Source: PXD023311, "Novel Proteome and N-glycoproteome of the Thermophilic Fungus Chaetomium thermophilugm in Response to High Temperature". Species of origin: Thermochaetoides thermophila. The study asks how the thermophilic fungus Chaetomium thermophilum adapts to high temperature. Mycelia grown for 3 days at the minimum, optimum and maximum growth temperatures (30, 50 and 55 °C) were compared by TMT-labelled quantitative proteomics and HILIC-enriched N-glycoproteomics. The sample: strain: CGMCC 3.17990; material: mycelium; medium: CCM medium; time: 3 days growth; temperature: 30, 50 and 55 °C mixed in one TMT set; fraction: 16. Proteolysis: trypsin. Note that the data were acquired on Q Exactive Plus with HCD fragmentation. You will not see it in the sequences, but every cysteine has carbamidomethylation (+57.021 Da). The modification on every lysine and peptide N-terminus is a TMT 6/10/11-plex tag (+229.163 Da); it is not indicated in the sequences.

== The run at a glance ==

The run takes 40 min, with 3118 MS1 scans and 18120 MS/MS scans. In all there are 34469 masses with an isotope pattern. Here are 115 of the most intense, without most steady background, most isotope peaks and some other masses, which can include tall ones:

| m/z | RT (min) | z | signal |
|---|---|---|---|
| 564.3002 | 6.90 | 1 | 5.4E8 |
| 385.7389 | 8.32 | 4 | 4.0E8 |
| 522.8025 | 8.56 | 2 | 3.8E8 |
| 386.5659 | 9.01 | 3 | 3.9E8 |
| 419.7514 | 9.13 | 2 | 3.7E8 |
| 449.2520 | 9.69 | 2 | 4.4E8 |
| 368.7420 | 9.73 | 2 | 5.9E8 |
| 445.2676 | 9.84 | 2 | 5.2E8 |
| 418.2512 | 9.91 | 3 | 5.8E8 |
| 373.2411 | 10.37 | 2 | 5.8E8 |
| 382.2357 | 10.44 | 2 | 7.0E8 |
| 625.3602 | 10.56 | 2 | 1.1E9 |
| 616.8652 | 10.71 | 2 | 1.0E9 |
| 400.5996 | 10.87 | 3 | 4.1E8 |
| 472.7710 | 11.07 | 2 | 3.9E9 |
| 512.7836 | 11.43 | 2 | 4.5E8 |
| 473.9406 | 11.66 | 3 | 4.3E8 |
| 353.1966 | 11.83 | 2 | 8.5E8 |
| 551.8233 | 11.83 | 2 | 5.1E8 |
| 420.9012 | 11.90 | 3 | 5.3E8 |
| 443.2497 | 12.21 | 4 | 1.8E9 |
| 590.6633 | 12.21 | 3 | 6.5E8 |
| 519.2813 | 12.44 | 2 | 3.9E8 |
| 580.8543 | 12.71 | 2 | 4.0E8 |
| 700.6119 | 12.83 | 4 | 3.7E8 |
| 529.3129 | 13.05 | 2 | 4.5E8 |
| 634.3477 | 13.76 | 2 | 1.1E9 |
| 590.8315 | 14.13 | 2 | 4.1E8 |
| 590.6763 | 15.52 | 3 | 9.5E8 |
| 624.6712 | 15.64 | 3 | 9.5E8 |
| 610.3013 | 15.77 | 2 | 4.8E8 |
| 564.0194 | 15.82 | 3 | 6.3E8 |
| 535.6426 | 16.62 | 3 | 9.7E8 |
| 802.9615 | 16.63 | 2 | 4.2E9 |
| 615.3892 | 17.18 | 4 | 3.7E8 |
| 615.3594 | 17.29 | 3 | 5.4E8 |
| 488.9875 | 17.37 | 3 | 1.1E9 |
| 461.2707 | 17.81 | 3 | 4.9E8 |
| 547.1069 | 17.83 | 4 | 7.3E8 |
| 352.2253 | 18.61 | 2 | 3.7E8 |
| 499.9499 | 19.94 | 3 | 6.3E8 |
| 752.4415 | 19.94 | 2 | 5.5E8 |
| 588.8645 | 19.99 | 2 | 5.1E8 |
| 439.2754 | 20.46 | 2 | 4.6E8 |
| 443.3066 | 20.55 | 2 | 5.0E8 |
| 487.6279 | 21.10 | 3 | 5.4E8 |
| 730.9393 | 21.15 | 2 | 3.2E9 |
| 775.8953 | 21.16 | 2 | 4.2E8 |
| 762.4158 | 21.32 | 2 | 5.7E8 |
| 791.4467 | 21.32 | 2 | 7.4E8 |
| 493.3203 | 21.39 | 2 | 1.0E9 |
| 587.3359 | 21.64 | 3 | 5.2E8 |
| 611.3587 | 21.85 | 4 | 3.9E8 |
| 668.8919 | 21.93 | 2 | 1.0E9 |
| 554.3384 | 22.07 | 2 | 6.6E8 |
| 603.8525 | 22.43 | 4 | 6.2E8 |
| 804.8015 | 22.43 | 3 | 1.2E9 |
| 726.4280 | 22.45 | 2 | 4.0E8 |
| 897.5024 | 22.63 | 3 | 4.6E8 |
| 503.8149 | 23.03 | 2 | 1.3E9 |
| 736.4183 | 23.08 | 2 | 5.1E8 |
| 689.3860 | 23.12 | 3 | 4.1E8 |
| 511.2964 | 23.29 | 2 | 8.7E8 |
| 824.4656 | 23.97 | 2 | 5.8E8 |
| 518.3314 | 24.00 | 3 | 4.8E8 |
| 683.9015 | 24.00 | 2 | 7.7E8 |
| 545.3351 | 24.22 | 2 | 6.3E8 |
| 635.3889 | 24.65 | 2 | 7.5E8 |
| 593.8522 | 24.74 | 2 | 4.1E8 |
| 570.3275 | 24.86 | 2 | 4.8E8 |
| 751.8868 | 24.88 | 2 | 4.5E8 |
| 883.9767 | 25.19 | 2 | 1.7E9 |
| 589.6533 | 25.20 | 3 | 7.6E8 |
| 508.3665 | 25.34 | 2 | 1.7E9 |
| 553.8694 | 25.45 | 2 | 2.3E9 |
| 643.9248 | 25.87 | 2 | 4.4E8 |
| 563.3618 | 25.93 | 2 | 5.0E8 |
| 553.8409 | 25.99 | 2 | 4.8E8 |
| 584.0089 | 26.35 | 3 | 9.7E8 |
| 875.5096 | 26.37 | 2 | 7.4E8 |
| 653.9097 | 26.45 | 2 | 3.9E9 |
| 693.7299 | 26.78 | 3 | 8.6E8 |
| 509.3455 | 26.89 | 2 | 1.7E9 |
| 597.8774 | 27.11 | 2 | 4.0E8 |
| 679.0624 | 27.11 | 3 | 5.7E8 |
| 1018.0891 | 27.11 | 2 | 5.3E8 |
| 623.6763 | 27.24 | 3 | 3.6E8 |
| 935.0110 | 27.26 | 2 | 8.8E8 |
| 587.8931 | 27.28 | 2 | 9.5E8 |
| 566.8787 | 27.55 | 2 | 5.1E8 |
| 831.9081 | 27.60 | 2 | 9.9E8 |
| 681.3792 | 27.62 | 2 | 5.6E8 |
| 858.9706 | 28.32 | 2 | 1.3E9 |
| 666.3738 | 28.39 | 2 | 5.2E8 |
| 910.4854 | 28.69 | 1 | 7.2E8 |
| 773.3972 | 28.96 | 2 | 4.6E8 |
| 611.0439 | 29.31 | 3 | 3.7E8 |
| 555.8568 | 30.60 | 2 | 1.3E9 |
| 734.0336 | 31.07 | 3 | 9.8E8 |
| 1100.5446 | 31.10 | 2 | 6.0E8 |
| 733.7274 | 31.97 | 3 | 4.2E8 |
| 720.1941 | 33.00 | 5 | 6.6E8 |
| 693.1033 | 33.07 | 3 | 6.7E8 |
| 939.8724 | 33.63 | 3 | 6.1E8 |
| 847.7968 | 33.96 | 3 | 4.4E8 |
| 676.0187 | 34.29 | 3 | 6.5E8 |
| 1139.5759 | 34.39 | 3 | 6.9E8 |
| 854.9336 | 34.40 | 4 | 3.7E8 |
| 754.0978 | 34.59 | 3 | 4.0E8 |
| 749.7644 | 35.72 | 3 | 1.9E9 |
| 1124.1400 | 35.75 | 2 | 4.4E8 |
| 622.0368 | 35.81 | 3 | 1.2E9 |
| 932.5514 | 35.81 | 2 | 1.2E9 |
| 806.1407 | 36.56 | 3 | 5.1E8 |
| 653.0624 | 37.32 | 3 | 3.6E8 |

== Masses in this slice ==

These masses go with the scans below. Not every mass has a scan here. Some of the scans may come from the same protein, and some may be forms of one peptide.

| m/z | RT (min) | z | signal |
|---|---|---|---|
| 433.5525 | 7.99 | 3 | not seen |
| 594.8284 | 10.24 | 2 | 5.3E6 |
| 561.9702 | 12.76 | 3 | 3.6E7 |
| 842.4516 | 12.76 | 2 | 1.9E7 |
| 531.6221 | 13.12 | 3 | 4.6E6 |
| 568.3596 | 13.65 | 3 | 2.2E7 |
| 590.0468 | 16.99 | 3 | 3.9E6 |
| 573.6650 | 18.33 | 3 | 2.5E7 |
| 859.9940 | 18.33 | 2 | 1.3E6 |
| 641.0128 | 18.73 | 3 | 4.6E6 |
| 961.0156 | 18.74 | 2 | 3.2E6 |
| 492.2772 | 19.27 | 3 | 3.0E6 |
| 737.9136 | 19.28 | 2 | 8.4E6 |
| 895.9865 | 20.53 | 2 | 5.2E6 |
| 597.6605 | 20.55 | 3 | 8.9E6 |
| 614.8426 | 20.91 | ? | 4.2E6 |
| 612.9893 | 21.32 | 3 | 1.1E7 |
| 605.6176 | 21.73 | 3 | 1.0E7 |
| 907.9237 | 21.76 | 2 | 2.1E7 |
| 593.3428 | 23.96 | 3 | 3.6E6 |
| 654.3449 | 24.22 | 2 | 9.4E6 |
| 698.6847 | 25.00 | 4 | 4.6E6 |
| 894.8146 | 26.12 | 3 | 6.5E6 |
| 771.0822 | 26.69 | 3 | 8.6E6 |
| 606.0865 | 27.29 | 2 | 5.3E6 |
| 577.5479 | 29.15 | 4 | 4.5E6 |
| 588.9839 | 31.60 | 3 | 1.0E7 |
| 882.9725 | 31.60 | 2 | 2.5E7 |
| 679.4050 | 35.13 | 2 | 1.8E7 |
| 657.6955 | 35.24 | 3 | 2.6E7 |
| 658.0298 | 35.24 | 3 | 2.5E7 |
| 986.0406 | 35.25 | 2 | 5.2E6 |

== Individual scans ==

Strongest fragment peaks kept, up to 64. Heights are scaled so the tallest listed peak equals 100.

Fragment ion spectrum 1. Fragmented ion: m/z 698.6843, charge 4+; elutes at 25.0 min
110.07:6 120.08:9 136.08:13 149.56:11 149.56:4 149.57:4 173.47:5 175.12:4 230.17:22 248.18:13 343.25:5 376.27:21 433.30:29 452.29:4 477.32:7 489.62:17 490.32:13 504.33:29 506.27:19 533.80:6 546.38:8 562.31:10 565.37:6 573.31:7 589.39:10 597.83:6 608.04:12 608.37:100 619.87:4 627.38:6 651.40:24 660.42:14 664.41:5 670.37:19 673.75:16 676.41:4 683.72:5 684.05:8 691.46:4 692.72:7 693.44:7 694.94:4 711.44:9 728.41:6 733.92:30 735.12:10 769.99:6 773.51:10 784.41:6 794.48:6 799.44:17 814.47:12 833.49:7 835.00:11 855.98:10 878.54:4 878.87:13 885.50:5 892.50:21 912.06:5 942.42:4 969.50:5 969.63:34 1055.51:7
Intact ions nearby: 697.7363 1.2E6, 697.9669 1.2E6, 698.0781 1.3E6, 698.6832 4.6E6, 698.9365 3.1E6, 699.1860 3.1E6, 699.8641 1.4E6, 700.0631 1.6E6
Ion assignments:
608.37 → b10+++
969.63 → y7
230.17 → cleaved tag
376.27 → y1
673.75 → b12+++
660.42 → y4
490.32 → y2
589.39 → y3
773.51 → y5
735.12 → b14+++
711.44 → b13+++
120.08 → immonium F
627.38 → b7++
769.99 → y10++
912.06 → b10++
Proposed peptide: TFAFISKPKDPVIAVNK
Match confidence: high
From: ABC transporter domain-containing protein (CTHT_0043490, G0S8U8, Chaetomium thermophilum)
Apparently also in the isolation window: IIGYTDFPSR/2 at m/z 699.38, with y1 175.12, y4 506.27, b6 892.50, y8 942.42, y9 1055.51

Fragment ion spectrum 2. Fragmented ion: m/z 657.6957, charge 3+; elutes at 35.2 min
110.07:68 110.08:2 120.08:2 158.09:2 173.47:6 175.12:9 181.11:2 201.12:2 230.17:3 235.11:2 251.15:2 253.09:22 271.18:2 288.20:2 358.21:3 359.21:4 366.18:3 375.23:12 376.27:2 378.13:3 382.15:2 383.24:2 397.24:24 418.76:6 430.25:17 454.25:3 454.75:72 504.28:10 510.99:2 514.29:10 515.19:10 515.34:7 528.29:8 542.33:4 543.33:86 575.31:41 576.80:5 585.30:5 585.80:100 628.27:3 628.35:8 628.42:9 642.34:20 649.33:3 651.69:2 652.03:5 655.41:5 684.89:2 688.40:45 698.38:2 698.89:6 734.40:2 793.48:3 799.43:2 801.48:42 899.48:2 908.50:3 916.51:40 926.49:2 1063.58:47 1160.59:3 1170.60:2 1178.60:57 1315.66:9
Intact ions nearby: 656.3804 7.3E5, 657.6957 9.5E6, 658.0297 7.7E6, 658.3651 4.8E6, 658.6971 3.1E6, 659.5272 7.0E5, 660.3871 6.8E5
Ion assignments:
585.80 → b8++
543.33 → b3
454.75 → b6++
110.07 → immonium H
1178.60 → y10
1063.58 → y9
688.40 → y6
801.48 → y7
575.31 → y5
916.51 → y8
397.24 → b5++
253.09 → internal HD
642.34 → b9++
430.25 → b2
375.23 → y3
515.19 → internal HDFD
504.28 → y4
175.12 → y1
1315.66 → y11
528.29 → b7++
515.34 → a3
698.89 → b10++
576.80 → b8-H2O++
652.03 → parent-NH3+++
359.21 → b1
908.50 → b6
378.13 → internal DFD
793.48 → b5
366.18 → internal IHD
358.21 → y3-NH3
230.17 → cleaved tag
1160.59 → y10-H2O
649.33 → y11-H2O++
734.40 → b11++
651.69 → parent-H2O+++
120.08 → immonium F
158.09 → y1-NH3
1170.60 → b8
251.15 → internal IH
288.20 → y2
271.18 → y2-NH3
899.48 → y8-NH3
201.12 → internal SL
Proposed peptide: EALIHDFDLLAESLR
Match confidence: very high
From: Mediator of RNA polymerase II transcription subunit 10 (MED10, G0S431, Chaetomium thermophilum)

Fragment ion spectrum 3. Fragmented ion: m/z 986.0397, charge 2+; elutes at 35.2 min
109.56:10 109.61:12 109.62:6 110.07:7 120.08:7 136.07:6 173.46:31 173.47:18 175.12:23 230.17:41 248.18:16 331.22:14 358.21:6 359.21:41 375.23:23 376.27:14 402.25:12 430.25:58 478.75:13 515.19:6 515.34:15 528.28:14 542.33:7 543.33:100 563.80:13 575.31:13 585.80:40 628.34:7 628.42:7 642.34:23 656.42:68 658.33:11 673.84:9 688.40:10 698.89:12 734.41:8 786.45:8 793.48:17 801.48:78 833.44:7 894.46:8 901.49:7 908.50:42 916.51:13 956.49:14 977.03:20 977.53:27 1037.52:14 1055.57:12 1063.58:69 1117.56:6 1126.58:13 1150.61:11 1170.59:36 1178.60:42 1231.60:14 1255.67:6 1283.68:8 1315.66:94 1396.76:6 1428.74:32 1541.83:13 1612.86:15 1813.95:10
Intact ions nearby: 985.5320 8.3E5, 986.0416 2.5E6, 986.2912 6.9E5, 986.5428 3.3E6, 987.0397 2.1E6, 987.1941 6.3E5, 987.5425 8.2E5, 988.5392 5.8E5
Same neutral mass as scan 2, at another charge and at about the same time. Recurring here: scan 2's y3, y5, y6, y7, y8, y9, y10 and y11.
Ion assignments:
543.33 → b3
1315.66 → y11
801.48 → y7
1063.58 → y9
656.42 → b4
430.25 → b2
1178.60 → y10
908.50 → b6
359.21 → b1
230.17 → cleaved tag
585.80 → b8++
1170.59 → b8
1428.74 → y12
977.53 → parent-NH3++
375.23 → y3
642.34 → b9++
175.12 → y1
977.03 → parent-H2O++
793.48 → b5
1612.86 → y14
515.34 → a3
331.22 → a1
1541.83 → y13
575.31 → y5
916.51 → y8
402.25 → a2
1055.57 → b7
698.89 → b10++
658.33 → y11++
688.40 → y6
1283.68 → b9
734.41 → b11++
628.42 → a4
833.44 → b13-H2O++
120.08 → immonium F
110.07 → immonium H
1396.76 → b10
358.21 → y3-NH3
515.19 → internal HDFD
Proposed peptide: EALIHDFDLLAESLR
Match confidence: very high
From: Mediator of RNA polymerase II transcription subunit 10 (MED10, G0S431, Chaetomium thermophilum)

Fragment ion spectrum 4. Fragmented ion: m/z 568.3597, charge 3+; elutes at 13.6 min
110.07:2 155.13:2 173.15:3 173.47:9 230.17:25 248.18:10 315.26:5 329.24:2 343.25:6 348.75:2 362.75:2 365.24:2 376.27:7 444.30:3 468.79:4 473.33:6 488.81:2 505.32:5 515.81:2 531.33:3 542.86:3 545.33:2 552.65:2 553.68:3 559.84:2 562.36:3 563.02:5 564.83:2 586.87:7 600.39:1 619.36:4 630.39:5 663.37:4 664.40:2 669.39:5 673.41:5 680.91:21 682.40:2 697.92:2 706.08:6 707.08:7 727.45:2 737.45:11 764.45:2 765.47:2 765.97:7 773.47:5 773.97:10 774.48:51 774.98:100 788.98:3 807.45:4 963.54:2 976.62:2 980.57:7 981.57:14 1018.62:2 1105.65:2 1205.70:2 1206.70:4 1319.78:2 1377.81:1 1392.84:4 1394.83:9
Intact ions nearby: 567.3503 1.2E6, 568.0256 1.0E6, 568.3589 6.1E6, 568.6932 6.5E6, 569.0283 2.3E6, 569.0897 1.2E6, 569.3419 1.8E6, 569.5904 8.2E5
Ion assignments:
230.17 → cleaved tag
680.91 → y8++
586.87 → y6++
376.27 → y1
343.25 → b1
630.39 → y7++
505.32 → y2
315.26 → a1
619.36 → y3
542.86 → b6++
444.30 → b2
531.33 → b3
562.36 → parent-H2O+++
664.40 → b8++
488.81 → y4++
727.45 → b5
976.62 → y4
Proposed peptide: ITSPVKNEK
Match confidence: very high
From: Putative UPF0619 GPI-anchored membrane protein (CTHT_0072360, G0SFW3, Chaetomium thermophilum)

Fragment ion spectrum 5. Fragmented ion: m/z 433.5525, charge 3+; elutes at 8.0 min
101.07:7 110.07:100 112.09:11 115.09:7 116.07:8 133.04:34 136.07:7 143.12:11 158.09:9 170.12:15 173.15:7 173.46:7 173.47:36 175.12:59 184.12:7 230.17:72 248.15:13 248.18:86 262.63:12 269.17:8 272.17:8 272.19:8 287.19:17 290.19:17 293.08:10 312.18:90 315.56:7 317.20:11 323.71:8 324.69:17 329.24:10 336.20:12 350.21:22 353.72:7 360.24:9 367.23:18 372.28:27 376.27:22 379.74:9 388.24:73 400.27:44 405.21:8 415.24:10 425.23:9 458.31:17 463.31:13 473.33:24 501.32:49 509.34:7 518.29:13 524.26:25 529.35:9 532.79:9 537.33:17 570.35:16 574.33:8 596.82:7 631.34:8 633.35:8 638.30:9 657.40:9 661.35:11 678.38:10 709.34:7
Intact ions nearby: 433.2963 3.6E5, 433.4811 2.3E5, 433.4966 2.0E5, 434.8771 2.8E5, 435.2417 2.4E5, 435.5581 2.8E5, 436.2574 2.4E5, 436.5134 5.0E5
Ion assignments:
110.07 → immonium H
312.18 → y2
388.24 → b2
230.17 → cleaved tag
175.12 → y1
501.32 → b3
133.04 → immonium C(cam)
524.26 → y4
473.33 → a3
262.63 → y4++
661.35 → b4
112.09 → immonium R-NH3
317.20 → b1
158.09 → y1-NH3
360.24 → a2
638.30 → y5
Proposed peptide: SALCNPDHR
Match confidence: very high
From: Cysteine-type peptidase-like protein (CTHT_0065040, G0SG50, Chaetomium thermophilum)

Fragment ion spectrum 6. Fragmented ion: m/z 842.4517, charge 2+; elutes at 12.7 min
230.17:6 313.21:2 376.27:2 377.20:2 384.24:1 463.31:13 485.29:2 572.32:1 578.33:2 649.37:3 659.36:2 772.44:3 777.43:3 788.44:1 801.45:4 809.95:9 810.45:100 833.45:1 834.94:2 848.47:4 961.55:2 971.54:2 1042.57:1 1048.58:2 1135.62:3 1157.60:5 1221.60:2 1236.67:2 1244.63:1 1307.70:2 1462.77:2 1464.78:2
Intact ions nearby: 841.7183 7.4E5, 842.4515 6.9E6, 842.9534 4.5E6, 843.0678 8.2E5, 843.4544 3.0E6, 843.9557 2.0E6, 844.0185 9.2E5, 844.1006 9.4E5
Ion assignments:
810.45 → parent-CH4SO++
463.31 → y2
230.17 → cleaved tag
1157.60 → b10-CH4SO
848.47 → y6
1135.62 → y9
777.43 → y5
649.37 → y4
772.44 → b6-CH4SO
578.33 → y3
1307.70 → y11
971.54 → b8-CH4SO
659.36 → b5-CH4SO
376.27 → y1
1236.67 → y10
1048.58 → y8
961.55 → y7
377.20 → b1
485.29 → b3-CH4SO
1221.60 → b10
833.45 → parent-H2O++
384.24 → b2-CH4SO
1244.63 → b11-CH4SO
1042.57 → b9-CH4SO
572.32 → b4-CH4SO
Proposed peptide: M[Oxidation]ATSSLAQADSK
Match confidence: very high
From: coproporphyrinogen oxidase (CTHT_0005000, G0RY10, Chaetomium thermophilum)

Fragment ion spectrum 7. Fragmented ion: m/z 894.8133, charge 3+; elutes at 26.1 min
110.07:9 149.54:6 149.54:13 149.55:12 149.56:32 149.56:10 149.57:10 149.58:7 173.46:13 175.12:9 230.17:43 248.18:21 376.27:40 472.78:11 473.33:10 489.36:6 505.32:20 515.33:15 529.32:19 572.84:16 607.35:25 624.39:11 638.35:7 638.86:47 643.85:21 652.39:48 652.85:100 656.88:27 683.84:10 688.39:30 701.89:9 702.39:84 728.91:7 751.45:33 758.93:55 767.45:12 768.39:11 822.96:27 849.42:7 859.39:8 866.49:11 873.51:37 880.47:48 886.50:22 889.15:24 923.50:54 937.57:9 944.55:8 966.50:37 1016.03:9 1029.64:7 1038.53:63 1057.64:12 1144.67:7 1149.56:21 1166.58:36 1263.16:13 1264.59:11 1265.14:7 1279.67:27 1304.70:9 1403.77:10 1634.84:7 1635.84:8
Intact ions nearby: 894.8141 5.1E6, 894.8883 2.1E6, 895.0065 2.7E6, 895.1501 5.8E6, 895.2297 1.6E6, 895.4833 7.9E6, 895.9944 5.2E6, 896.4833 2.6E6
Ion assignments:
652.85 → b9++
702.39 → b10++
1038.53 → y7
758.93 → b11++
923.50 → y6
880.47 → b13++
652.39 → y3
230.17 → cleaved tag
376.27 → y1
966.50 → b15++
1166.58 → y8
751.45 → y4
1279.67 → y9
822.96 → b12++
889.15 → parent-NH3+++
1149.56 → y8-NH3
643.85 → b9-H2O++
505.32 → y2
529.32 → b7++
572.84 → b8++
1057.64 → b7
472.78 → b6++
866.49 → y5
1403.77 → b10
1304.70 → b9
1016.03 → b16++
944.55 → b6
1029.64 → a7
1144.67 → b8
Proposed peptide: KEGGGGISCVLQDGN[Deamidated]VFEK
Match confidence: very high
From: coproporphyrinogen oxidase (CTHT_0005000, G0RY10, Chaetomium thermophilum)

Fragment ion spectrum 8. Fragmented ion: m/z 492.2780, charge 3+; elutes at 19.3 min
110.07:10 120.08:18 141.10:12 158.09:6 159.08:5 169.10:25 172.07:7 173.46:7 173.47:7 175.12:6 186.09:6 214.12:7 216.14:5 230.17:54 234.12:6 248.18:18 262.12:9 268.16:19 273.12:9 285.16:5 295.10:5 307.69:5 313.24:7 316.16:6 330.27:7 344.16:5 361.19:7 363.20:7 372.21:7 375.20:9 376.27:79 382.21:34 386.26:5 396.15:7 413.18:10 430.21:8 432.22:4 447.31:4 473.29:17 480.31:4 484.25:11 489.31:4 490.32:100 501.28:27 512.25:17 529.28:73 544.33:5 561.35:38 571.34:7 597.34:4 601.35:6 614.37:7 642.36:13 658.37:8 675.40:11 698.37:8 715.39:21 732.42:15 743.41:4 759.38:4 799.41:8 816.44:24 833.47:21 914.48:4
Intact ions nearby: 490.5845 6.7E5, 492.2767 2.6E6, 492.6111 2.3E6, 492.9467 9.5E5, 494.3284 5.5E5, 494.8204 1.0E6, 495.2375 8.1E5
Ion assignments:
490.32 → y3
376.27 → y1
230.17 → cleaved tag
561.35 → y4
715.39 → y6-NH3
473.29 → y3-NH3
732.42 → y6
186.09 → internal GAG
601.35 → y5-NH3
544.33 → y4-NH3
285.16 → internal AVN
914.48 → b7
743.41 → b5
Proposed peptide: DIDAVNGAGGK
Match confidence: high
From: Complex ATPase-like protein (CTHT_0046320, G0S9L5, Chaetomium thermophilum)

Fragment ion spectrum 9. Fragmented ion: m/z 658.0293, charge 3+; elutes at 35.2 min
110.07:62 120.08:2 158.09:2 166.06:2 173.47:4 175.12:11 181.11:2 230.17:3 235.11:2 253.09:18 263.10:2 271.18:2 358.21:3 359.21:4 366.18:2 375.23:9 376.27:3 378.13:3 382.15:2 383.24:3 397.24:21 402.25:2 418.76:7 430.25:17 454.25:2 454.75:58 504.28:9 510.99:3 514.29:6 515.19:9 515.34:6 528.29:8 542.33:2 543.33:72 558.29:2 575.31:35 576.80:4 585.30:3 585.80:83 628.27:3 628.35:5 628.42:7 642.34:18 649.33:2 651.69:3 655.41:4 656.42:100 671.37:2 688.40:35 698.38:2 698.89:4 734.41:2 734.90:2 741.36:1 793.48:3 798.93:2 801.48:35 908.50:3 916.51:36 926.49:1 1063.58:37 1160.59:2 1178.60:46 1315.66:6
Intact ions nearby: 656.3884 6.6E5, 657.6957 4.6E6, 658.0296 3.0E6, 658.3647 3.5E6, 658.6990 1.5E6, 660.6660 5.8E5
Ion assignments:
656.42 → b4
585.80 → b8++
543.33 → b3
110.07 → immonium H
454.75 → b6++
1178.60 → y10
1063.58 → y9
916.51 → y8
801.48 → y7
688.40 → y6
575.31 → y5
397.24 → b5++
642.34 → b9++
253.09 → internal HD
430.25 → b2
175.12 → y1
504.28 → y4
375.23 → y3
515.19 → internal HDFD
528.29 → b7++
628.42 → a4
1315.66 → y11
515.34 → a3
698.89 → b10++
576.80 → b8-H2O++
359.21 → b1
378.13 → internal DFD
651.69 → parent-H2O+++
230.17 → cleaved tag
908.50 → b6
793.48 → b5
358.21 → y3-NH3
366.18 → internal IHD
158.09 → y1-NH3
120.08 → immonium F
734.90 → b11++ M+1
1160.59 → y10-H2O
734.41 → b11++
649.33 → y11-H2O++
271.18 → y2-NH3
402.25 → a2
558.29 → y5-NH3
671.37 → y6-NH3
798.93 → b12++
235.11 → internal DF-CO
263.10 → internal DF
Proposed peptide: EALIHDFDLLAESLR via the M+1 peak
Match confidence: very high
From: Mediator of RNA polymerase II transcription subunit 10 (MED10, G0S431, Chaetomium thermophilum)

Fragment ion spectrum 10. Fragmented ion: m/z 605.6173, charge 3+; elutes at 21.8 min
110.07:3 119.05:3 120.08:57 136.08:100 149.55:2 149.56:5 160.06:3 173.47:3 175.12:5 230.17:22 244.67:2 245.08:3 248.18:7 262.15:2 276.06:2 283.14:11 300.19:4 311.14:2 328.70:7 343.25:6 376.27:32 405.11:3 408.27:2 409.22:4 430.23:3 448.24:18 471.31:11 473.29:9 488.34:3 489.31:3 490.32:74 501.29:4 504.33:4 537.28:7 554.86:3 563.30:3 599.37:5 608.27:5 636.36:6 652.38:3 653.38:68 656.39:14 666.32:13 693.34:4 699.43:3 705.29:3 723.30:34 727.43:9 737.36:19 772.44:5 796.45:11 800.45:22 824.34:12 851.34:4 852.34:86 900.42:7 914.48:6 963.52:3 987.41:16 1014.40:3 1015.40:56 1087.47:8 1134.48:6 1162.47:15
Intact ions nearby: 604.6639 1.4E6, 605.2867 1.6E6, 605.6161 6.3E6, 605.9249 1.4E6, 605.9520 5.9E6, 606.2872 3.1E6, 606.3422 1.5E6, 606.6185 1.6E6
Ion assignments:
136.08 → immonium Y
852.34 → b4
490.32 → y2
653.38 → y3
120.08 → immonium F
1015.40 → b5
723.30 → b3
376.27 → y1
230.17 → cleaved tag
800.45 → y4
448.24 → b1
987.41 → a5
1162.47 → b6
824.34 → a4
283.14 → internal YF-CO
473.29 → y2-NH3
636.36 → y3-NH3
1134.48 → a6
608.27 → b2
405.11 → internal CDE
705.29 → b3-H2O
963.52 → y5
245.08 → internal DE
311.14 → internal YF
276.06 → internal CD
Proposed peptide: W[Dioxidation]CDEYFYNK
Match confidence: high
From: coproporphyrinogen oxidase (CTHT_0005000, G0RY10, Chaetomium thermophilum)

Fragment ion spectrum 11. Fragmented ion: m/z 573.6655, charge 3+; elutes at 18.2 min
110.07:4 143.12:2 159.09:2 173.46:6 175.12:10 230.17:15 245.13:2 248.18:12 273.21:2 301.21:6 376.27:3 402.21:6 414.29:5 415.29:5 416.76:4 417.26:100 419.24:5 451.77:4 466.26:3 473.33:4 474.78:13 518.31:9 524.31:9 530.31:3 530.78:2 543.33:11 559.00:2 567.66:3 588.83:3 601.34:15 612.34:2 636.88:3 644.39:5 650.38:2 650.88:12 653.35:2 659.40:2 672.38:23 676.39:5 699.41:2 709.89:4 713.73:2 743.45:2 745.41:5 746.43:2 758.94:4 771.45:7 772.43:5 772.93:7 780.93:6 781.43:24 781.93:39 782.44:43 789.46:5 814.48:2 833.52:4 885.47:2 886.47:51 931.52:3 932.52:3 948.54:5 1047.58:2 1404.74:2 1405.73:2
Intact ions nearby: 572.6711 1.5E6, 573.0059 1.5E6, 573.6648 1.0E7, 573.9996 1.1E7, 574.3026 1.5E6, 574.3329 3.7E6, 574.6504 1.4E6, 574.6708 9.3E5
Ion assignments:
417.26 → y5++
886.47 → b6
672.38 → b4
230.17 → cleaved tag
474.78 → y6++
650.88 → b8++
543.33 → b3
175.12 → y1
524.31 → y7++
771.45 → b5
402.21 → y3-NH3
301.21 → b1
415.29 → internal GK
414.29 → b2
948.54 → y6
419.24 → y3
833.52 → y5
709.89 → y10++
466.26 → y6-NH3++
588.83 → y8++
567.66 → parent-H2O+++
530.31 → internal DGK
932.52 → y6-NH3 M+1
931.52 → y6-NH3
273.21 → a1
653.35 → y9++
699.41 → b9++
659.40 → internal GKPF
743.45 → a5
245.13 → internal PF
Proposed peptide: ALEEVDGKPFR
Match confidence: very high
From: coproporphyrinogen oxidase (CTHT_0005000, G0RY10, Chaetomium thermophilum)

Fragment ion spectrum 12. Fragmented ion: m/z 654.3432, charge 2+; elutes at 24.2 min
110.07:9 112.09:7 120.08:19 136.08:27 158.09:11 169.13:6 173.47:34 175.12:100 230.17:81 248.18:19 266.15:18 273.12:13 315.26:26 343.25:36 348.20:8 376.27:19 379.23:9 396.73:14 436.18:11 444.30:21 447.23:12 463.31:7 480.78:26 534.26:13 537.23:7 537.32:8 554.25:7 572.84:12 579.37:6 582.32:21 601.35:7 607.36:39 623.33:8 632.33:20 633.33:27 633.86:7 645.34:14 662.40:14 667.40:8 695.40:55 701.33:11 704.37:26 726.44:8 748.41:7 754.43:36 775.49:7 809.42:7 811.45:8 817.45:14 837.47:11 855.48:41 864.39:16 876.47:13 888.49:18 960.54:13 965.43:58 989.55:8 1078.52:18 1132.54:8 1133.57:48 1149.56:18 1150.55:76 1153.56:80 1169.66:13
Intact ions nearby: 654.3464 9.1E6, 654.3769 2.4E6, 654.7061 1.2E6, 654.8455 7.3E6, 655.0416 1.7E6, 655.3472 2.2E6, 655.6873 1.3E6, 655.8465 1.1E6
Ion assignments:
175.12 → y1
230.17 → cleaved tag
965.43 → y7
1133.57 → b7
855.48 → b5
607.36 → b3
343.25 → b1
754.43 → b4
136.08 → immonium Y
315.26 → a1
444.30 → b2
120.08 → immonium F
864.39 → y6
645.34 → parent-H2O++
273.12 → y2-NH3
837.47 → b5-H2O
158.09 → y1-NH3
436.18 → y3-NH3
701.33 → y5
726.44 → a4
554.25 → y4
112.09 → immonium R-NH3
537.23 → y4-NH3
579.37 → a3
Proposed peptide: ITYFTYDR
Match confidence: very high
From: Nucleoporin NDC1 (NDC1, G0S235, Chaetomium thermophilum)
Apparently also in the isolation window: HSGALPPAIALAVSGGASR/3 at m/z 654.37, with y5 447.23, y6 534.26, b4 582.32, y7 633.33, b5 695.40, y8 704.37, y9 817.45, y10 888.49, b8 960.54, y13 1169.66

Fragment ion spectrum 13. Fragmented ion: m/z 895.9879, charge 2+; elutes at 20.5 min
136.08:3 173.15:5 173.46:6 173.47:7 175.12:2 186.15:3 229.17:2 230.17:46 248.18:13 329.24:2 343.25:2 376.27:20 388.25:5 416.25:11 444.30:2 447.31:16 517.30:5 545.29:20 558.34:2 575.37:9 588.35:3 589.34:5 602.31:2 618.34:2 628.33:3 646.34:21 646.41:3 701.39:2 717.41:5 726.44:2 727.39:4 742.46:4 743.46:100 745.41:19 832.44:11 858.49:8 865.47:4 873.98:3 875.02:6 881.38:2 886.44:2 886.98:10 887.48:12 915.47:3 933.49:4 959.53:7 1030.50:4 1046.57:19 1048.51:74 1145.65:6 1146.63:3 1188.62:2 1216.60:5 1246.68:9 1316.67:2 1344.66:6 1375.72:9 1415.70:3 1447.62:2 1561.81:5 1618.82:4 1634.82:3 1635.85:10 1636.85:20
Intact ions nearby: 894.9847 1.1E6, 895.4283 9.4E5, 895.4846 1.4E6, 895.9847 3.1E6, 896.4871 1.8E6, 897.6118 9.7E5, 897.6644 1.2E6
Ion assignments:
743.46 → y5
1048.51 → b7
230.17 → cleaved tag
646.34 → b3
376.27 → y1
545.29 → b2
1046.57 → y8
745.41 → b4
447.31 → y2
887.48 → parent-NH3++
416.25 → b1
832.44 → b5
886.98 → parent-H2O++
1246.68 → y10
575.37 → y3
1375.72 → y11
858.49 → y6
959.53 → y7
1344.66 → b10
717.41 → a4
1216.60 → b9
517.30 → a2
388.25 → a1
1030.50 → b7-H2O
727.39 → b4-H2O
933.49 → b6
1415.70 → b11
646.41 → y4
915.47 → b6-H2O
628.33 → b3-H2O
726.44 → y5-NH3
618.34 → a3
558.34 → y3-NH3
Proposed peptide: WETVSTDPAQAK
Match confidence: very high
From: Putative UPF0619 GPI-anchored membrane protein (CTHT_0072360, G0SFW3, Chaetomium thermophilum)

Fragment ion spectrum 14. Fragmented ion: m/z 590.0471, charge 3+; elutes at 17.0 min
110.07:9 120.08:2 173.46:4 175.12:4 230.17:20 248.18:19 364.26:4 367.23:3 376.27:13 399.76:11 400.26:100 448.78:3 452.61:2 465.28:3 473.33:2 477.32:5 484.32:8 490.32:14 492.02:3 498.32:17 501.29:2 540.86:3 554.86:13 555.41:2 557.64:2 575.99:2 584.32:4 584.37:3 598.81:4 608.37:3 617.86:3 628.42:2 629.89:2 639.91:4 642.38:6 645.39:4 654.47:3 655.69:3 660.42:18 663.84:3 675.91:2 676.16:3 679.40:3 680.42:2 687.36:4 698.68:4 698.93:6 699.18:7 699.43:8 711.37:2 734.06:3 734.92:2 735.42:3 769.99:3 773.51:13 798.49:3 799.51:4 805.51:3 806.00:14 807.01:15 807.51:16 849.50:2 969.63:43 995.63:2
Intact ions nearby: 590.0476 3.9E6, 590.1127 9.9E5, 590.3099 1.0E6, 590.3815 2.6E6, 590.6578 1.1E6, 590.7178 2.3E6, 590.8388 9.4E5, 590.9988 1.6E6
Against scan 1, this peptide measures about 1023.59 Da lighter. The peaks in common include scan 1's y1, y2, y4, y5 and y7. Shifted by that mass, divided by the ion's charge: scan 1's b10++ to 400.26 (b3++ here).
Ion assignments:
400.26 → b3++
969.63 → y7
230.17 → cleaved tag
660.42 → y4
498.32 → b5++
490.32 → y2
554.86 → b6++
376.27 → y1
773.51 → y5
799.51 → b3
639.91 → b8++
448.78 → b4++
584.37 → parent-NH3+++
995.63 → b5
Proposed peptide: PKDPVIAVNK
Match confidence: very high
From: ABC transporter domain-containing protein (CTHT_0043490, G0S8U8, Chaetomium thermophilum)

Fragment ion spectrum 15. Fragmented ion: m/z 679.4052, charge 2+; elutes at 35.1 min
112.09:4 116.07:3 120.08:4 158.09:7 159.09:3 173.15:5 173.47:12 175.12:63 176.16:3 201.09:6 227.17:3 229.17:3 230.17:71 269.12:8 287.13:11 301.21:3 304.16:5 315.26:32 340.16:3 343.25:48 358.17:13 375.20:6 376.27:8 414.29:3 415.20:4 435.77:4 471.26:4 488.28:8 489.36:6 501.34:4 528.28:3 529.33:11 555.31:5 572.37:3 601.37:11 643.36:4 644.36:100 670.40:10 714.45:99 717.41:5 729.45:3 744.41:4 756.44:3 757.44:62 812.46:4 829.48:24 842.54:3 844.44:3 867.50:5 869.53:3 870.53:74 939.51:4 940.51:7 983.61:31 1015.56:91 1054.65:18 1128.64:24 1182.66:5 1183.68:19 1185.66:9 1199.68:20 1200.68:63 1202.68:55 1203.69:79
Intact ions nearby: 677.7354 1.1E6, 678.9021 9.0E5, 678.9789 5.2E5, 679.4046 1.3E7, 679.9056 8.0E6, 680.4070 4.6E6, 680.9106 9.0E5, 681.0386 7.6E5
Ion assignments:
644.36 → b3
714.45 → y6
1015.56 → y8
870.53 → b5
230.17 → cleaved tag
175.12 → y1
757.44 → b4
343.25 → b1
315.26 → a1
983.61 → b6
829.48 → y7
1183.68 → b8
1054.65 → b7
358.17 → y3-NH3
529.33 → b2
601.37 → y5
287.13 → y2-NH3
670.40 → parent-H2O++
488.28 → y4
158.09 → y1-NH3
375.20 → y3
201.09 → internal AE
304.16 → y2
471.26 → y4-NH3
415.20 → internal WDI
112.09 → immonium R-NH3
812.46 → y7-NH3
501.34 → a2
159.09 → immonium W
227.17 → internal IL
528.28 → internal WDIL
842.54 → a5
Proposed peptide: IWDILLAER
Match confidence: very high
From: ABC transporter domain-containing protein (CTHT_0043490, G0S8U8, Chaetomium thermophilum)

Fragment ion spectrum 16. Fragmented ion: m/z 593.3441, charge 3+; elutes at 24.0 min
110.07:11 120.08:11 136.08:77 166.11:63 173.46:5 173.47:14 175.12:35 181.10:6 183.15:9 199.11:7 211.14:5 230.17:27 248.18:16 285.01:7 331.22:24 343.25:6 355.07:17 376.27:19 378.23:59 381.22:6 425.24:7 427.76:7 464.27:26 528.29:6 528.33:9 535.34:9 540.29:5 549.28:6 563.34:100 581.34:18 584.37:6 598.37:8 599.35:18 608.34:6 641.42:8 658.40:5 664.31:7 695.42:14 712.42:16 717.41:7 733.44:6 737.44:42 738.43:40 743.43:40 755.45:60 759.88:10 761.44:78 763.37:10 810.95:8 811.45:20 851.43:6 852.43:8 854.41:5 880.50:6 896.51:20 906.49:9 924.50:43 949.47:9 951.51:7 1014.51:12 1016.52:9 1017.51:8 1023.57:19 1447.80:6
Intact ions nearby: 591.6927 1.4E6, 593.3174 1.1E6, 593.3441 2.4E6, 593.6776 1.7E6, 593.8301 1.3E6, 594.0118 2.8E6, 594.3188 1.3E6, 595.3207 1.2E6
Ion assignments:
563.34 → b3
761.44 → b5
136.08 → immonium Y
166.11 → y2++
755.45 → y6
378.23 → y6++
924.50 → b6
743.43 → b5-H2O
738.43 → y6-NH3
175.12 → y1
230.17 → cleaved tag
464.27 → b2
331.22 → y2
896.51 → a6
1023.57 → b7
581.34 → internal PIVN[Deamidated]R
120.08 → immonium F
906.49 → b6-H2O
535.34 → a3
183.15 → internal PI-CO
425.24 → internal PIVN[Deamidated]
199.11 → internal PT
427.76 → y7++
608.34 → y10++
181.10 → internal PT-H2O
528.29 → y4-NH3
733.44 → a5
1447.80 → b11
211.14 → internal PI
658.40 → y5
Proposed peptide: SFVPTYVPIVN[Deamidated]RR
Match confidence: very high
From: coproporphyrinogen oxidase (CTHT_0005000, G0RY10, Chaetomium thermophilum)

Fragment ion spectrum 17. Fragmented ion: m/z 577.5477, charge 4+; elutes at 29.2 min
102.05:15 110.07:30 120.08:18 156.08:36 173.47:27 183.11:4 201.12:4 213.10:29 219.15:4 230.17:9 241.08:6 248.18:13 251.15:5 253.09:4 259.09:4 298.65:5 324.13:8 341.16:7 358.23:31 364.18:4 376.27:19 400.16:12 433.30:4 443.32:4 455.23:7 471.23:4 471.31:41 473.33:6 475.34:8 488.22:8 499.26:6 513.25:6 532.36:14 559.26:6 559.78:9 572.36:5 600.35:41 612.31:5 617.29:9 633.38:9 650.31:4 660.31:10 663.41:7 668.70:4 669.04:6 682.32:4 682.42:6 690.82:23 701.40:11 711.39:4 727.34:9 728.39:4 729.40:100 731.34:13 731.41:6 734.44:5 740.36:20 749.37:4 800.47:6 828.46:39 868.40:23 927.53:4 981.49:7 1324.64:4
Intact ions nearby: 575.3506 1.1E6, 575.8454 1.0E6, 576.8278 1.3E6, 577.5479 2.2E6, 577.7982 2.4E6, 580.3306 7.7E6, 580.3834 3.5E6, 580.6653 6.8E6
Ion assignments:
729.40 → b4
471.31 → b2
600.35 → b3
828.46 → b5
156.08 → y1
358.23 → b1
110.07 → immonium H
213.10 → y2
868.40 → y8
690.82 → y12++
740.36 → y13++
120.08 → immonium F
102.05 → immonium E
731.34 → y7
400.16 → internal FDH
701.40 → a4
660.31 → y6
559.78 → y10++
230.17 → cleaved tag
617.29 → y11++
488.22 → y4
324.13 → y3-NH3
981.49 → y9
341.16 → y3
559.26 → y5
800.47 → a5
513.25 → internal FDHL
241.08 → internal EE-H2O
251.15 → internal HL
572.36 → a3
443.32 → a2
711.39 → b4-H2O
927.53 → b6
253.09 → internal DH
259.09 → internal EE
682.32 → y12-NH3++
Proposed peptide: QLEEVVFDHLHATAFQGH
Match confidence: very high
From: mitochondrial processing peptidase (CTHT_0055060, G0SBW8, Chaetomium thermophilum)

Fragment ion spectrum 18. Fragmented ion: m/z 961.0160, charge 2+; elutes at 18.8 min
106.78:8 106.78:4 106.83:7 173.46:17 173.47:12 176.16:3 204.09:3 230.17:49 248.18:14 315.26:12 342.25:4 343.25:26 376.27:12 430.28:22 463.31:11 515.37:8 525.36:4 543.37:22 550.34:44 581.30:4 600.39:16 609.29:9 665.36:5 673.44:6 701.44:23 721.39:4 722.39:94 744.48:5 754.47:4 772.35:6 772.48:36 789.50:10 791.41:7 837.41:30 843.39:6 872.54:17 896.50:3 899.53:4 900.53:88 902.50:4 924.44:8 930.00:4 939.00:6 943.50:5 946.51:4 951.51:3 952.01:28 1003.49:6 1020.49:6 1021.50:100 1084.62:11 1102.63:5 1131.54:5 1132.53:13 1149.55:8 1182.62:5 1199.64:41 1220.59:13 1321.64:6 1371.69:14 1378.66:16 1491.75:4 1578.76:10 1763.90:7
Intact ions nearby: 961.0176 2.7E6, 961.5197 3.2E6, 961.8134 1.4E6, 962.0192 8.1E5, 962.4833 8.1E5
Ion assignments:
1021.50 → y8
722.39 → y5
900.53 → b7
230.17 → cleaved tag
550.34 → y3
1199.64 → b10
772.48 → b6
837.41 → y6
952.01 → parent-H2O++
343.25 → b1
701.44 → b5
543.37 → b3
430.28 → b2
872.54 → a7
600.39 → b4
1378.66 → y12
1371.69 → b12
1220.59 → y10
1132.53 → y9-NH3
315.26 → a1
376.27 → y1
1084.62 → b9
463.31 → y2
1578.76 → y14
924.44 → y7
515.37 → a3
1149.55 → y9
673.44 → a5
1321.64 → y11
1003.49 → y8-H2O
744.48 → a6
665.36 → y4
1182.62 → b10-NH3
1131.54 → y9-H2O
1491.75 → y13
525.36 → b3-H2O
754.47 → b6-H2O
Proposed peptide: LSLGTAQPSN[Deamidated]GDSSK
Match confidence: very high
From: Nucleoporin NDC1 (NDC1, G0S235, Chaetomium thermophilum)

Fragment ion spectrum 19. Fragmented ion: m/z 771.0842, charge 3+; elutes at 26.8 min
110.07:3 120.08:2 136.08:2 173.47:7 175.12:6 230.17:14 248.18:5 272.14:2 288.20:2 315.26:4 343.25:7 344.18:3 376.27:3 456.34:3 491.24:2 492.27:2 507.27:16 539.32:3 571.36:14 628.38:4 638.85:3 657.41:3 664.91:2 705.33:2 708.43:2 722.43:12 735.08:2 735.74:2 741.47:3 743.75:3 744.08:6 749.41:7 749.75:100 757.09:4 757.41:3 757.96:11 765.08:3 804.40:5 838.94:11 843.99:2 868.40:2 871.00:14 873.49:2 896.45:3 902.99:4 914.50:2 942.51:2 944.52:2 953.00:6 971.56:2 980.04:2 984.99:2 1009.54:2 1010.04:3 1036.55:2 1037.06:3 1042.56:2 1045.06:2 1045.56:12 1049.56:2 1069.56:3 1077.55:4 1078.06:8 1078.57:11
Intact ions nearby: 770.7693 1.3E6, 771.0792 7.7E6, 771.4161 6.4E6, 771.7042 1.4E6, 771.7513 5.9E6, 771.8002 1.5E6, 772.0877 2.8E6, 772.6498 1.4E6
Ion assignments:
749.75 → parent-CH4SO+++
507.27 → y4
571.36 → b3
230.17 → cleaved tag
722.43 → b9++
343.25 → b1
175.12 → y1
953.00 → y15-CH4SO++
804.40 → y7-CH4SO
315.26 → a1
902.99 → b12++
628.38 → b4
765.08 → parent-H2O+++
741.47 → b5
456.34 → b2
344.18 → internal ITE
120.08 → immonium F
984.99 → y15++
868.40 → y7
664.91 → b8++
971.56 → b7
705.33 → y6-CH4SO
272.14 → y2-NH3
Proposed peptide: IIDGITEKDVM[Oxidation]DFANR
Match confidence: very high
From: mitochondrial processing peptidase (CTHT_0055060, G0SBW8, Chaetomium thermophilum)

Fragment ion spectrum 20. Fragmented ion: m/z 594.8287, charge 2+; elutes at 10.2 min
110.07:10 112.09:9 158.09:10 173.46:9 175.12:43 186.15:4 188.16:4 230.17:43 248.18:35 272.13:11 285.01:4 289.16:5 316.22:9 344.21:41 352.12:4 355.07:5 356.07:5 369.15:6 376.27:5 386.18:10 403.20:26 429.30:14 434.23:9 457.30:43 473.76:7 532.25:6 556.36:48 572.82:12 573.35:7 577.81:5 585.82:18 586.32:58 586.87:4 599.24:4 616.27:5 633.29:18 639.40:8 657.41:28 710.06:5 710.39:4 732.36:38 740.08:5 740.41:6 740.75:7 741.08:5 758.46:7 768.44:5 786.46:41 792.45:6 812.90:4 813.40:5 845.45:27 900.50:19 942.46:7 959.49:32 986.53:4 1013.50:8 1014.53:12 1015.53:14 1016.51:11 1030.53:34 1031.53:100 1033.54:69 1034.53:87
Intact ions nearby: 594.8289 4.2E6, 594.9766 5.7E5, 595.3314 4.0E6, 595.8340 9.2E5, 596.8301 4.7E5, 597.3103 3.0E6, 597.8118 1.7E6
Ion assignments:
586.32 → parent-NH3++
556.36 → b3
457.30 → b2
175.12 → y1
230.17 → cleaved tag
344.21 → b1
786.46 → b5
732.36 → y6
657.41 → b4
845.45 → y7
403.20 → y3
900.50 → b6
633.29 → y5
585.82 → parent-H2O++
429.30 → a2
272.13 → y2-NH3
386.18 → y3-NH3
158.09 → y1-NH3
112.09 → immonium R-NH3
316.22 → a1
639.40 → b4-H2O
758.46 → a5
532.25 → y4
289.16 → y2
768.44 → b5-H2O
616.27 → y5-NH3
Proposed peptide: NIVTENNR
Match confidence: very high
From: ABC transporter domain-containing protein (CTHT_0043490, G0S8U8, Chaetomium thermophilum)

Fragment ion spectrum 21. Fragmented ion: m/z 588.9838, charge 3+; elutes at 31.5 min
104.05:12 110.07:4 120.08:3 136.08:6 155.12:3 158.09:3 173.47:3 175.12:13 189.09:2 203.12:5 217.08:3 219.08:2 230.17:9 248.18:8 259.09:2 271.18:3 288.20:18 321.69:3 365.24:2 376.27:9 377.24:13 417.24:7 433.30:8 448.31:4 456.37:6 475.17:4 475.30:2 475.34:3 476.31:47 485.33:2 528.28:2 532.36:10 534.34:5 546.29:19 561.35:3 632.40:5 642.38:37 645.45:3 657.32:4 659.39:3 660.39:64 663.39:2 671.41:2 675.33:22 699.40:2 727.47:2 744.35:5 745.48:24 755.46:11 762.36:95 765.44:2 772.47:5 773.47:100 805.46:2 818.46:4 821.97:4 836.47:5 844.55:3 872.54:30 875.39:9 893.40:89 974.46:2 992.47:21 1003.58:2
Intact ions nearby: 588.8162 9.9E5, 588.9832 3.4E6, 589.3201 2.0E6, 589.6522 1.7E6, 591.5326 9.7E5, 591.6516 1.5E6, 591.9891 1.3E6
Ion assignments:
773.47 → b5
762.36 → y6
893.40 → y7
660.39 → b4
476.31 → b2
642.38 → b4-H2O
872.54 → b6
745.48 → a5
675.33 → y5
992.47 → y8
546.29 → y4
288.20 → y2
175.12 → y1
377.24 → b1
104.05 → immonium M
755.46 → b5-H2O
230.17 → cleaved tag
875.39 → y7-H2O
417.24 → y3
632.40 → a4
744.35 → y6-H2O
448.31 → a2
475.17 → internal SEEE
657.32 → y5-H2O
217.08 → internal SE
271.18 → y2-NH3
120.08 → immonium F
158.09 → y1-NH3
844.55 → a6
259.09 → internal EE
974.46 → y8-H2O
219.08 → internal MS
189.09 → internal SE-CO
528.28 → y4-H2O
1003.58 → b7
Proposed peptide: FVPSLVMSEEEIR
Match confidence: very high
From: acetylornithine transaminase (CTHT_0015760, G0S227, Chaetomium thermophilum)

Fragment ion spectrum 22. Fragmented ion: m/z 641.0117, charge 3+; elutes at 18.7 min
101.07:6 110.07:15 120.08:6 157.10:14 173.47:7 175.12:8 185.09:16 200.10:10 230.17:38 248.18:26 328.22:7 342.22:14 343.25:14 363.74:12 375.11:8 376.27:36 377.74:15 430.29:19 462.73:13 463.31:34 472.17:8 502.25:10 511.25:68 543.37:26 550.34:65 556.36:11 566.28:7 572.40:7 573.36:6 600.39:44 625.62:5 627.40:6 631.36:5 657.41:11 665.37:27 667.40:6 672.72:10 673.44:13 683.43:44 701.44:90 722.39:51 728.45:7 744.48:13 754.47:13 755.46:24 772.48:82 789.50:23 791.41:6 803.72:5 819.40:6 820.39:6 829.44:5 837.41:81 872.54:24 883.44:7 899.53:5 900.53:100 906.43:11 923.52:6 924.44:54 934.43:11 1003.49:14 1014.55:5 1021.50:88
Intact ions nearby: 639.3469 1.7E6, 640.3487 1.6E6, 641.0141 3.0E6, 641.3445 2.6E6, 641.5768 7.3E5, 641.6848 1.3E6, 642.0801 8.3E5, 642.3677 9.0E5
Same neutral mass as scan 18, at another charge and at about the same time. Shared peaks include scan 18's y1, y2, y3, y4, y5, y6, y7 and y8.
Ion assignments:
900.53 → b7
701.44 → b5
1021.50 → y8
772.48 → b6
837.41 → y6
511.25 → y8++
550.34 → y3
924.44 → y7
722.39 → y5
600.39 → b4
683.43 → b5-H2O
230.17 → cleaved tag
376.27 → y1
463.31 → y2
665.37 → y4
543.37 → b3
872.54 → a7
430.29 → b2
185.09 → internal PS
157.10 → internal PS-CO
343.25 → b1
1003.49 → y8-H2O
462.73 → y7++
754.47 → b6-H2O
673.44 → a5
744.48 → a6
906.43 → y7-H2O
502.25 → y8-H2O++
200.10 → internal AQ
472.17 → internal PSN[Deamidated]GD
375.11 → internal SN[Deamidated]GD
572.40 → a4
566.28 → y9-H2O++
101.07 → immonium Q
820.39 → y6-NH3
819.40 → y6-H2O
Proposed peptide: LSLGTAQPSN[Deamidated]GDSSK
Match confidence: very high
From: Nucleoporin NDC1 (NDC1, G0S235, Chaetomium thermophilum)

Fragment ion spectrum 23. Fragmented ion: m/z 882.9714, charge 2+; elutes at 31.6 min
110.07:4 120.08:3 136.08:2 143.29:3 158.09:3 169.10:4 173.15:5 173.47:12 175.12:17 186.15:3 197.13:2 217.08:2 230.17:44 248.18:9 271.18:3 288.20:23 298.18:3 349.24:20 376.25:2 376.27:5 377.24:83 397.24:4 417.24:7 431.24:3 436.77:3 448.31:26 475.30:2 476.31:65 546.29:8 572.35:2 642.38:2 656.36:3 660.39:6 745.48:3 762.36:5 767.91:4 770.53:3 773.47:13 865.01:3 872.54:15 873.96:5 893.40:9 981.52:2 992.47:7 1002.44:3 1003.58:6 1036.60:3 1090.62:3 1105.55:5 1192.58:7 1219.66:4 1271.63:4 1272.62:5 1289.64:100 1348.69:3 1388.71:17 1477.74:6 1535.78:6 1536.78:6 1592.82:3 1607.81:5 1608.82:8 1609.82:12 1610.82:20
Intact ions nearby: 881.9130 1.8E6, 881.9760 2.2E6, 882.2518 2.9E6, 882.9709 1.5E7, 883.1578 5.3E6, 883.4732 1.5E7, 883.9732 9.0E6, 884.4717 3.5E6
The same neutral mass as scan 21, in a different charge state and at about the same time. Shared peaks include scan 21's b7, y1, y2, y3, y4, y6, y7 and y8.
Ion assignments:
1289.64 → y11
377.24 → b1
476.31 → b2
230.17 → cleaved tag
448.31 → a2
288.20 → y2
349.24 → a1
175.12 → y1
1388.71 → y12
872.54 → b6
773.47 → b5
893.40 → y7
546.29 → y4
417.24 → y3
992.47 → y8
1192.58 → y10
1477.74 → b11
1003.58 → b7
660.39 → b4
762.36 → y6
1272.62 → y11-NH3
873.96 → parent-H2O++
1105.55 → y9
1219.66 → b9
397.24 → internal VPSL
1271.63 → y11-H2O
120.08 → immonium F
1348.69 → b10
1090.62 → b8
298.18 → internal PSL
271.18 → y2-NH3
745.48 → a5
158.09 → y1-NH3
642.38 → b4-H2O
217.08 → internal SE
197.13 → internal VP
Proposed peptide: FVPSLVMSEEEIR
Match confidence: very high
From: acetylornithine transaminase (CTHT_0015760, G0S227, Chaetomium thermophilum)

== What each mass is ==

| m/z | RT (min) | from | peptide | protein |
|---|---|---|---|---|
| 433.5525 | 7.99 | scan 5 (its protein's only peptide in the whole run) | SALCNPDHR | Cysteine-type peptidase-like protein (G0SG50) (rests on one peptide) |
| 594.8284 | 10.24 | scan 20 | NIVTENNR | ABC transporter domain-containing protein (G0S8U8) |
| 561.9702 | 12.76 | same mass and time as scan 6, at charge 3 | M[Oxidation]ATSSLAQADSK | coproporphyrinogen oxidase (G0RY10) |
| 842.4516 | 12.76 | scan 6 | M[Oxidation]ATSSLAQADSK | coproporphyrinogen oxidase (G0RY10) |
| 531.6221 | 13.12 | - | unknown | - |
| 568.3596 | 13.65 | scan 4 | ITSPVKNEK | Putative UPF0619 GPI-anchored membrane protein (G0SFW3) |
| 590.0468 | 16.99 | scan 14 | PKDPVIAVNK | ABC transporter domain-containing protein (G0S8U8) |
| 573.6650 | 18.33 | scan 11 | ALEEVDGKPFR | coproporphyrinogen oxidase (G0RY10) |
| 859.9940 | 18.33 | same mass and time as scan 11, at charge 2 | ALEEVDGKPFR | coproporphyrinogen oxidase (G0RY10) |
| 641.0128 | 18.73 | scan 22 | LSLGTAQPSN[Deamidated]GDSSK | NDC1 |
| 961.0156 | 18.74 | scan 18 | LSLGTAQPSN[Deamidated]GDSSK | NDC1 |
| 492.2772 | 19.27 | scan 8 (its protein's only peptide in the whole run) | DIDAVNGAGGK | Complex ATPase-like protein (G0S9L5) (rests on one peptide) |
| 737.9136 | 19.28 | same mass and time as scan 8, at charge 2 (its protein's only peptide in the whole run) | DIDAVNGAGGK | Complex ATPase-like protein (G0S9L5) (rests on one peptide) |
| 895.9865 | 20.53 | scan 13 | WETVSTDPAQAK | Putative UPF0619 GPI-anchored membrane protein (G0SFW3) |
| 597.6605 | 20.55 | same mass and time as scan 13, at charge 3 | WETVSTDPAQAK | Putative UPF0619 GPI-anchored membrane protein (G0SFW3) |
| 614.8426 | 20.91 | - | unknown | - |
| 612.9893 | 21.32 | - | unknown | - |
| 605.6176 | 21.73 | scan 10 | W[Dioxidation]CDEYFYNK | coproporphyrinogen oxidase (G0RY10) |
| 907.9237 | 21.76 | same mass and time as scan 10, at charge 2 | W[Dioxidation]CDEYFYNK | coproporphyrinogen oxidase (G0RY10) |
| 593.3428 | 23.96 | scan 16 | SFVPTYVPIVN[Deamidated]RR | coproporphyrinogen oxidase (G0RY10) |
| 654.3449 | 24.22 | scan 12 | ITYFTYDR | NDC1 |
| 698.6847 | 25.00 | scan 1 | TFAFISKPKDPVIAVNK | ABC transporter domain-containing protein (G0S8U8) |
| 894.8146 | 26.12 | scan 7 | KEGGGGISCVLQDGN[Deamidated]VFEK | coproporphyrinogen oxidase (G0RY10) |
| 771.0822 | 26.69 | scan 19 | IIDGITEKDVM[Oxidation]DFANR | mitochondrial processing peptidase (G0SBW8) |
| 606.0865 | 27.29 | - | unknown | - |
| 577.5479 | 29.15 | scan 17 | QLEEVVFDHLHATAFQGH | mitochondrial processing peptidase (G0SBW8) |
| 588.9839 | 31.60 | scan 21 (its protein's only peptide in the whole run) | FVPSLVMSEEEIR | acetylornithine transaminase (G0S227) (rests on one peptide) |
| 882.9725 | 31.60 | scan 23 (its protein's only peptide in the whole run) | FVPSLVMSEEEIR | acetylornithine transaminase (G0S227) (rests on one peptide) |
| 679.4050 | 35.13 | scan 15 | IWDILLAER | ABC transporter domain-containing protein (G0S8U8) |
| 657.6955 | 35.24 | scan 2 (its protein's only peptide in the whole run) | EALIHDFDLLAESLR | MED10 (rests on one peptide) |
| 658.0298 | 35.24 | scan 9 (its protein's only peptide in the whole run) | EALIHDFDLLAESLR via the M+1 peak | MED10 (rests on one peptide) |
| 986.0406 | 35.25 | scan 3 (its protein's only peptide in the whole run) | EALIHDFDLLAESLR | MED10 (rests on one peptide) |

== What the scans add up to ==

- Scans 1, 14, 15 and 20: 4 peptides of ABC transporter domain-containing protein (CTHT_0043490, G0S8U8, Chaetomium thermophilum). These scans cover residues 450-457, 483-499 and 641-649 of its 1631 residues.
- Scans 4 and 13: 2 peptides of Putative UPF0619 GPI-anchored membrane protein (CTHT_0072360, G0SFW3, Chaetomium thermophilum). These scans cover residues 20-28 and 39-50 of its 218 residues.
- Scans 6, 7, 10, 11 and 16: 5 peptides of coproporphyrinogen oxidase (CTHT_0005000, G0RY10, Chaetomium thermophilum). These scans cover residues 1-12, 42-52, 59-77, 200-208 and 244-256 of its 337 residues.
- Scans 12, 18 and 22: 2 peptides of Nucleoporin NDC1 (NDC1, G0S235, Chaetomium thermophilum). These scans cover residues 132-139 and 172-186 of its 646 residues.
- Scans 17 and 19: 2 peptides of mitochondrial processing peptidase (CTHT_0055060, G0SBW8, Chaetomium thermophilum). These scans cover residues 209-226 and 466-481 of its 513 residues.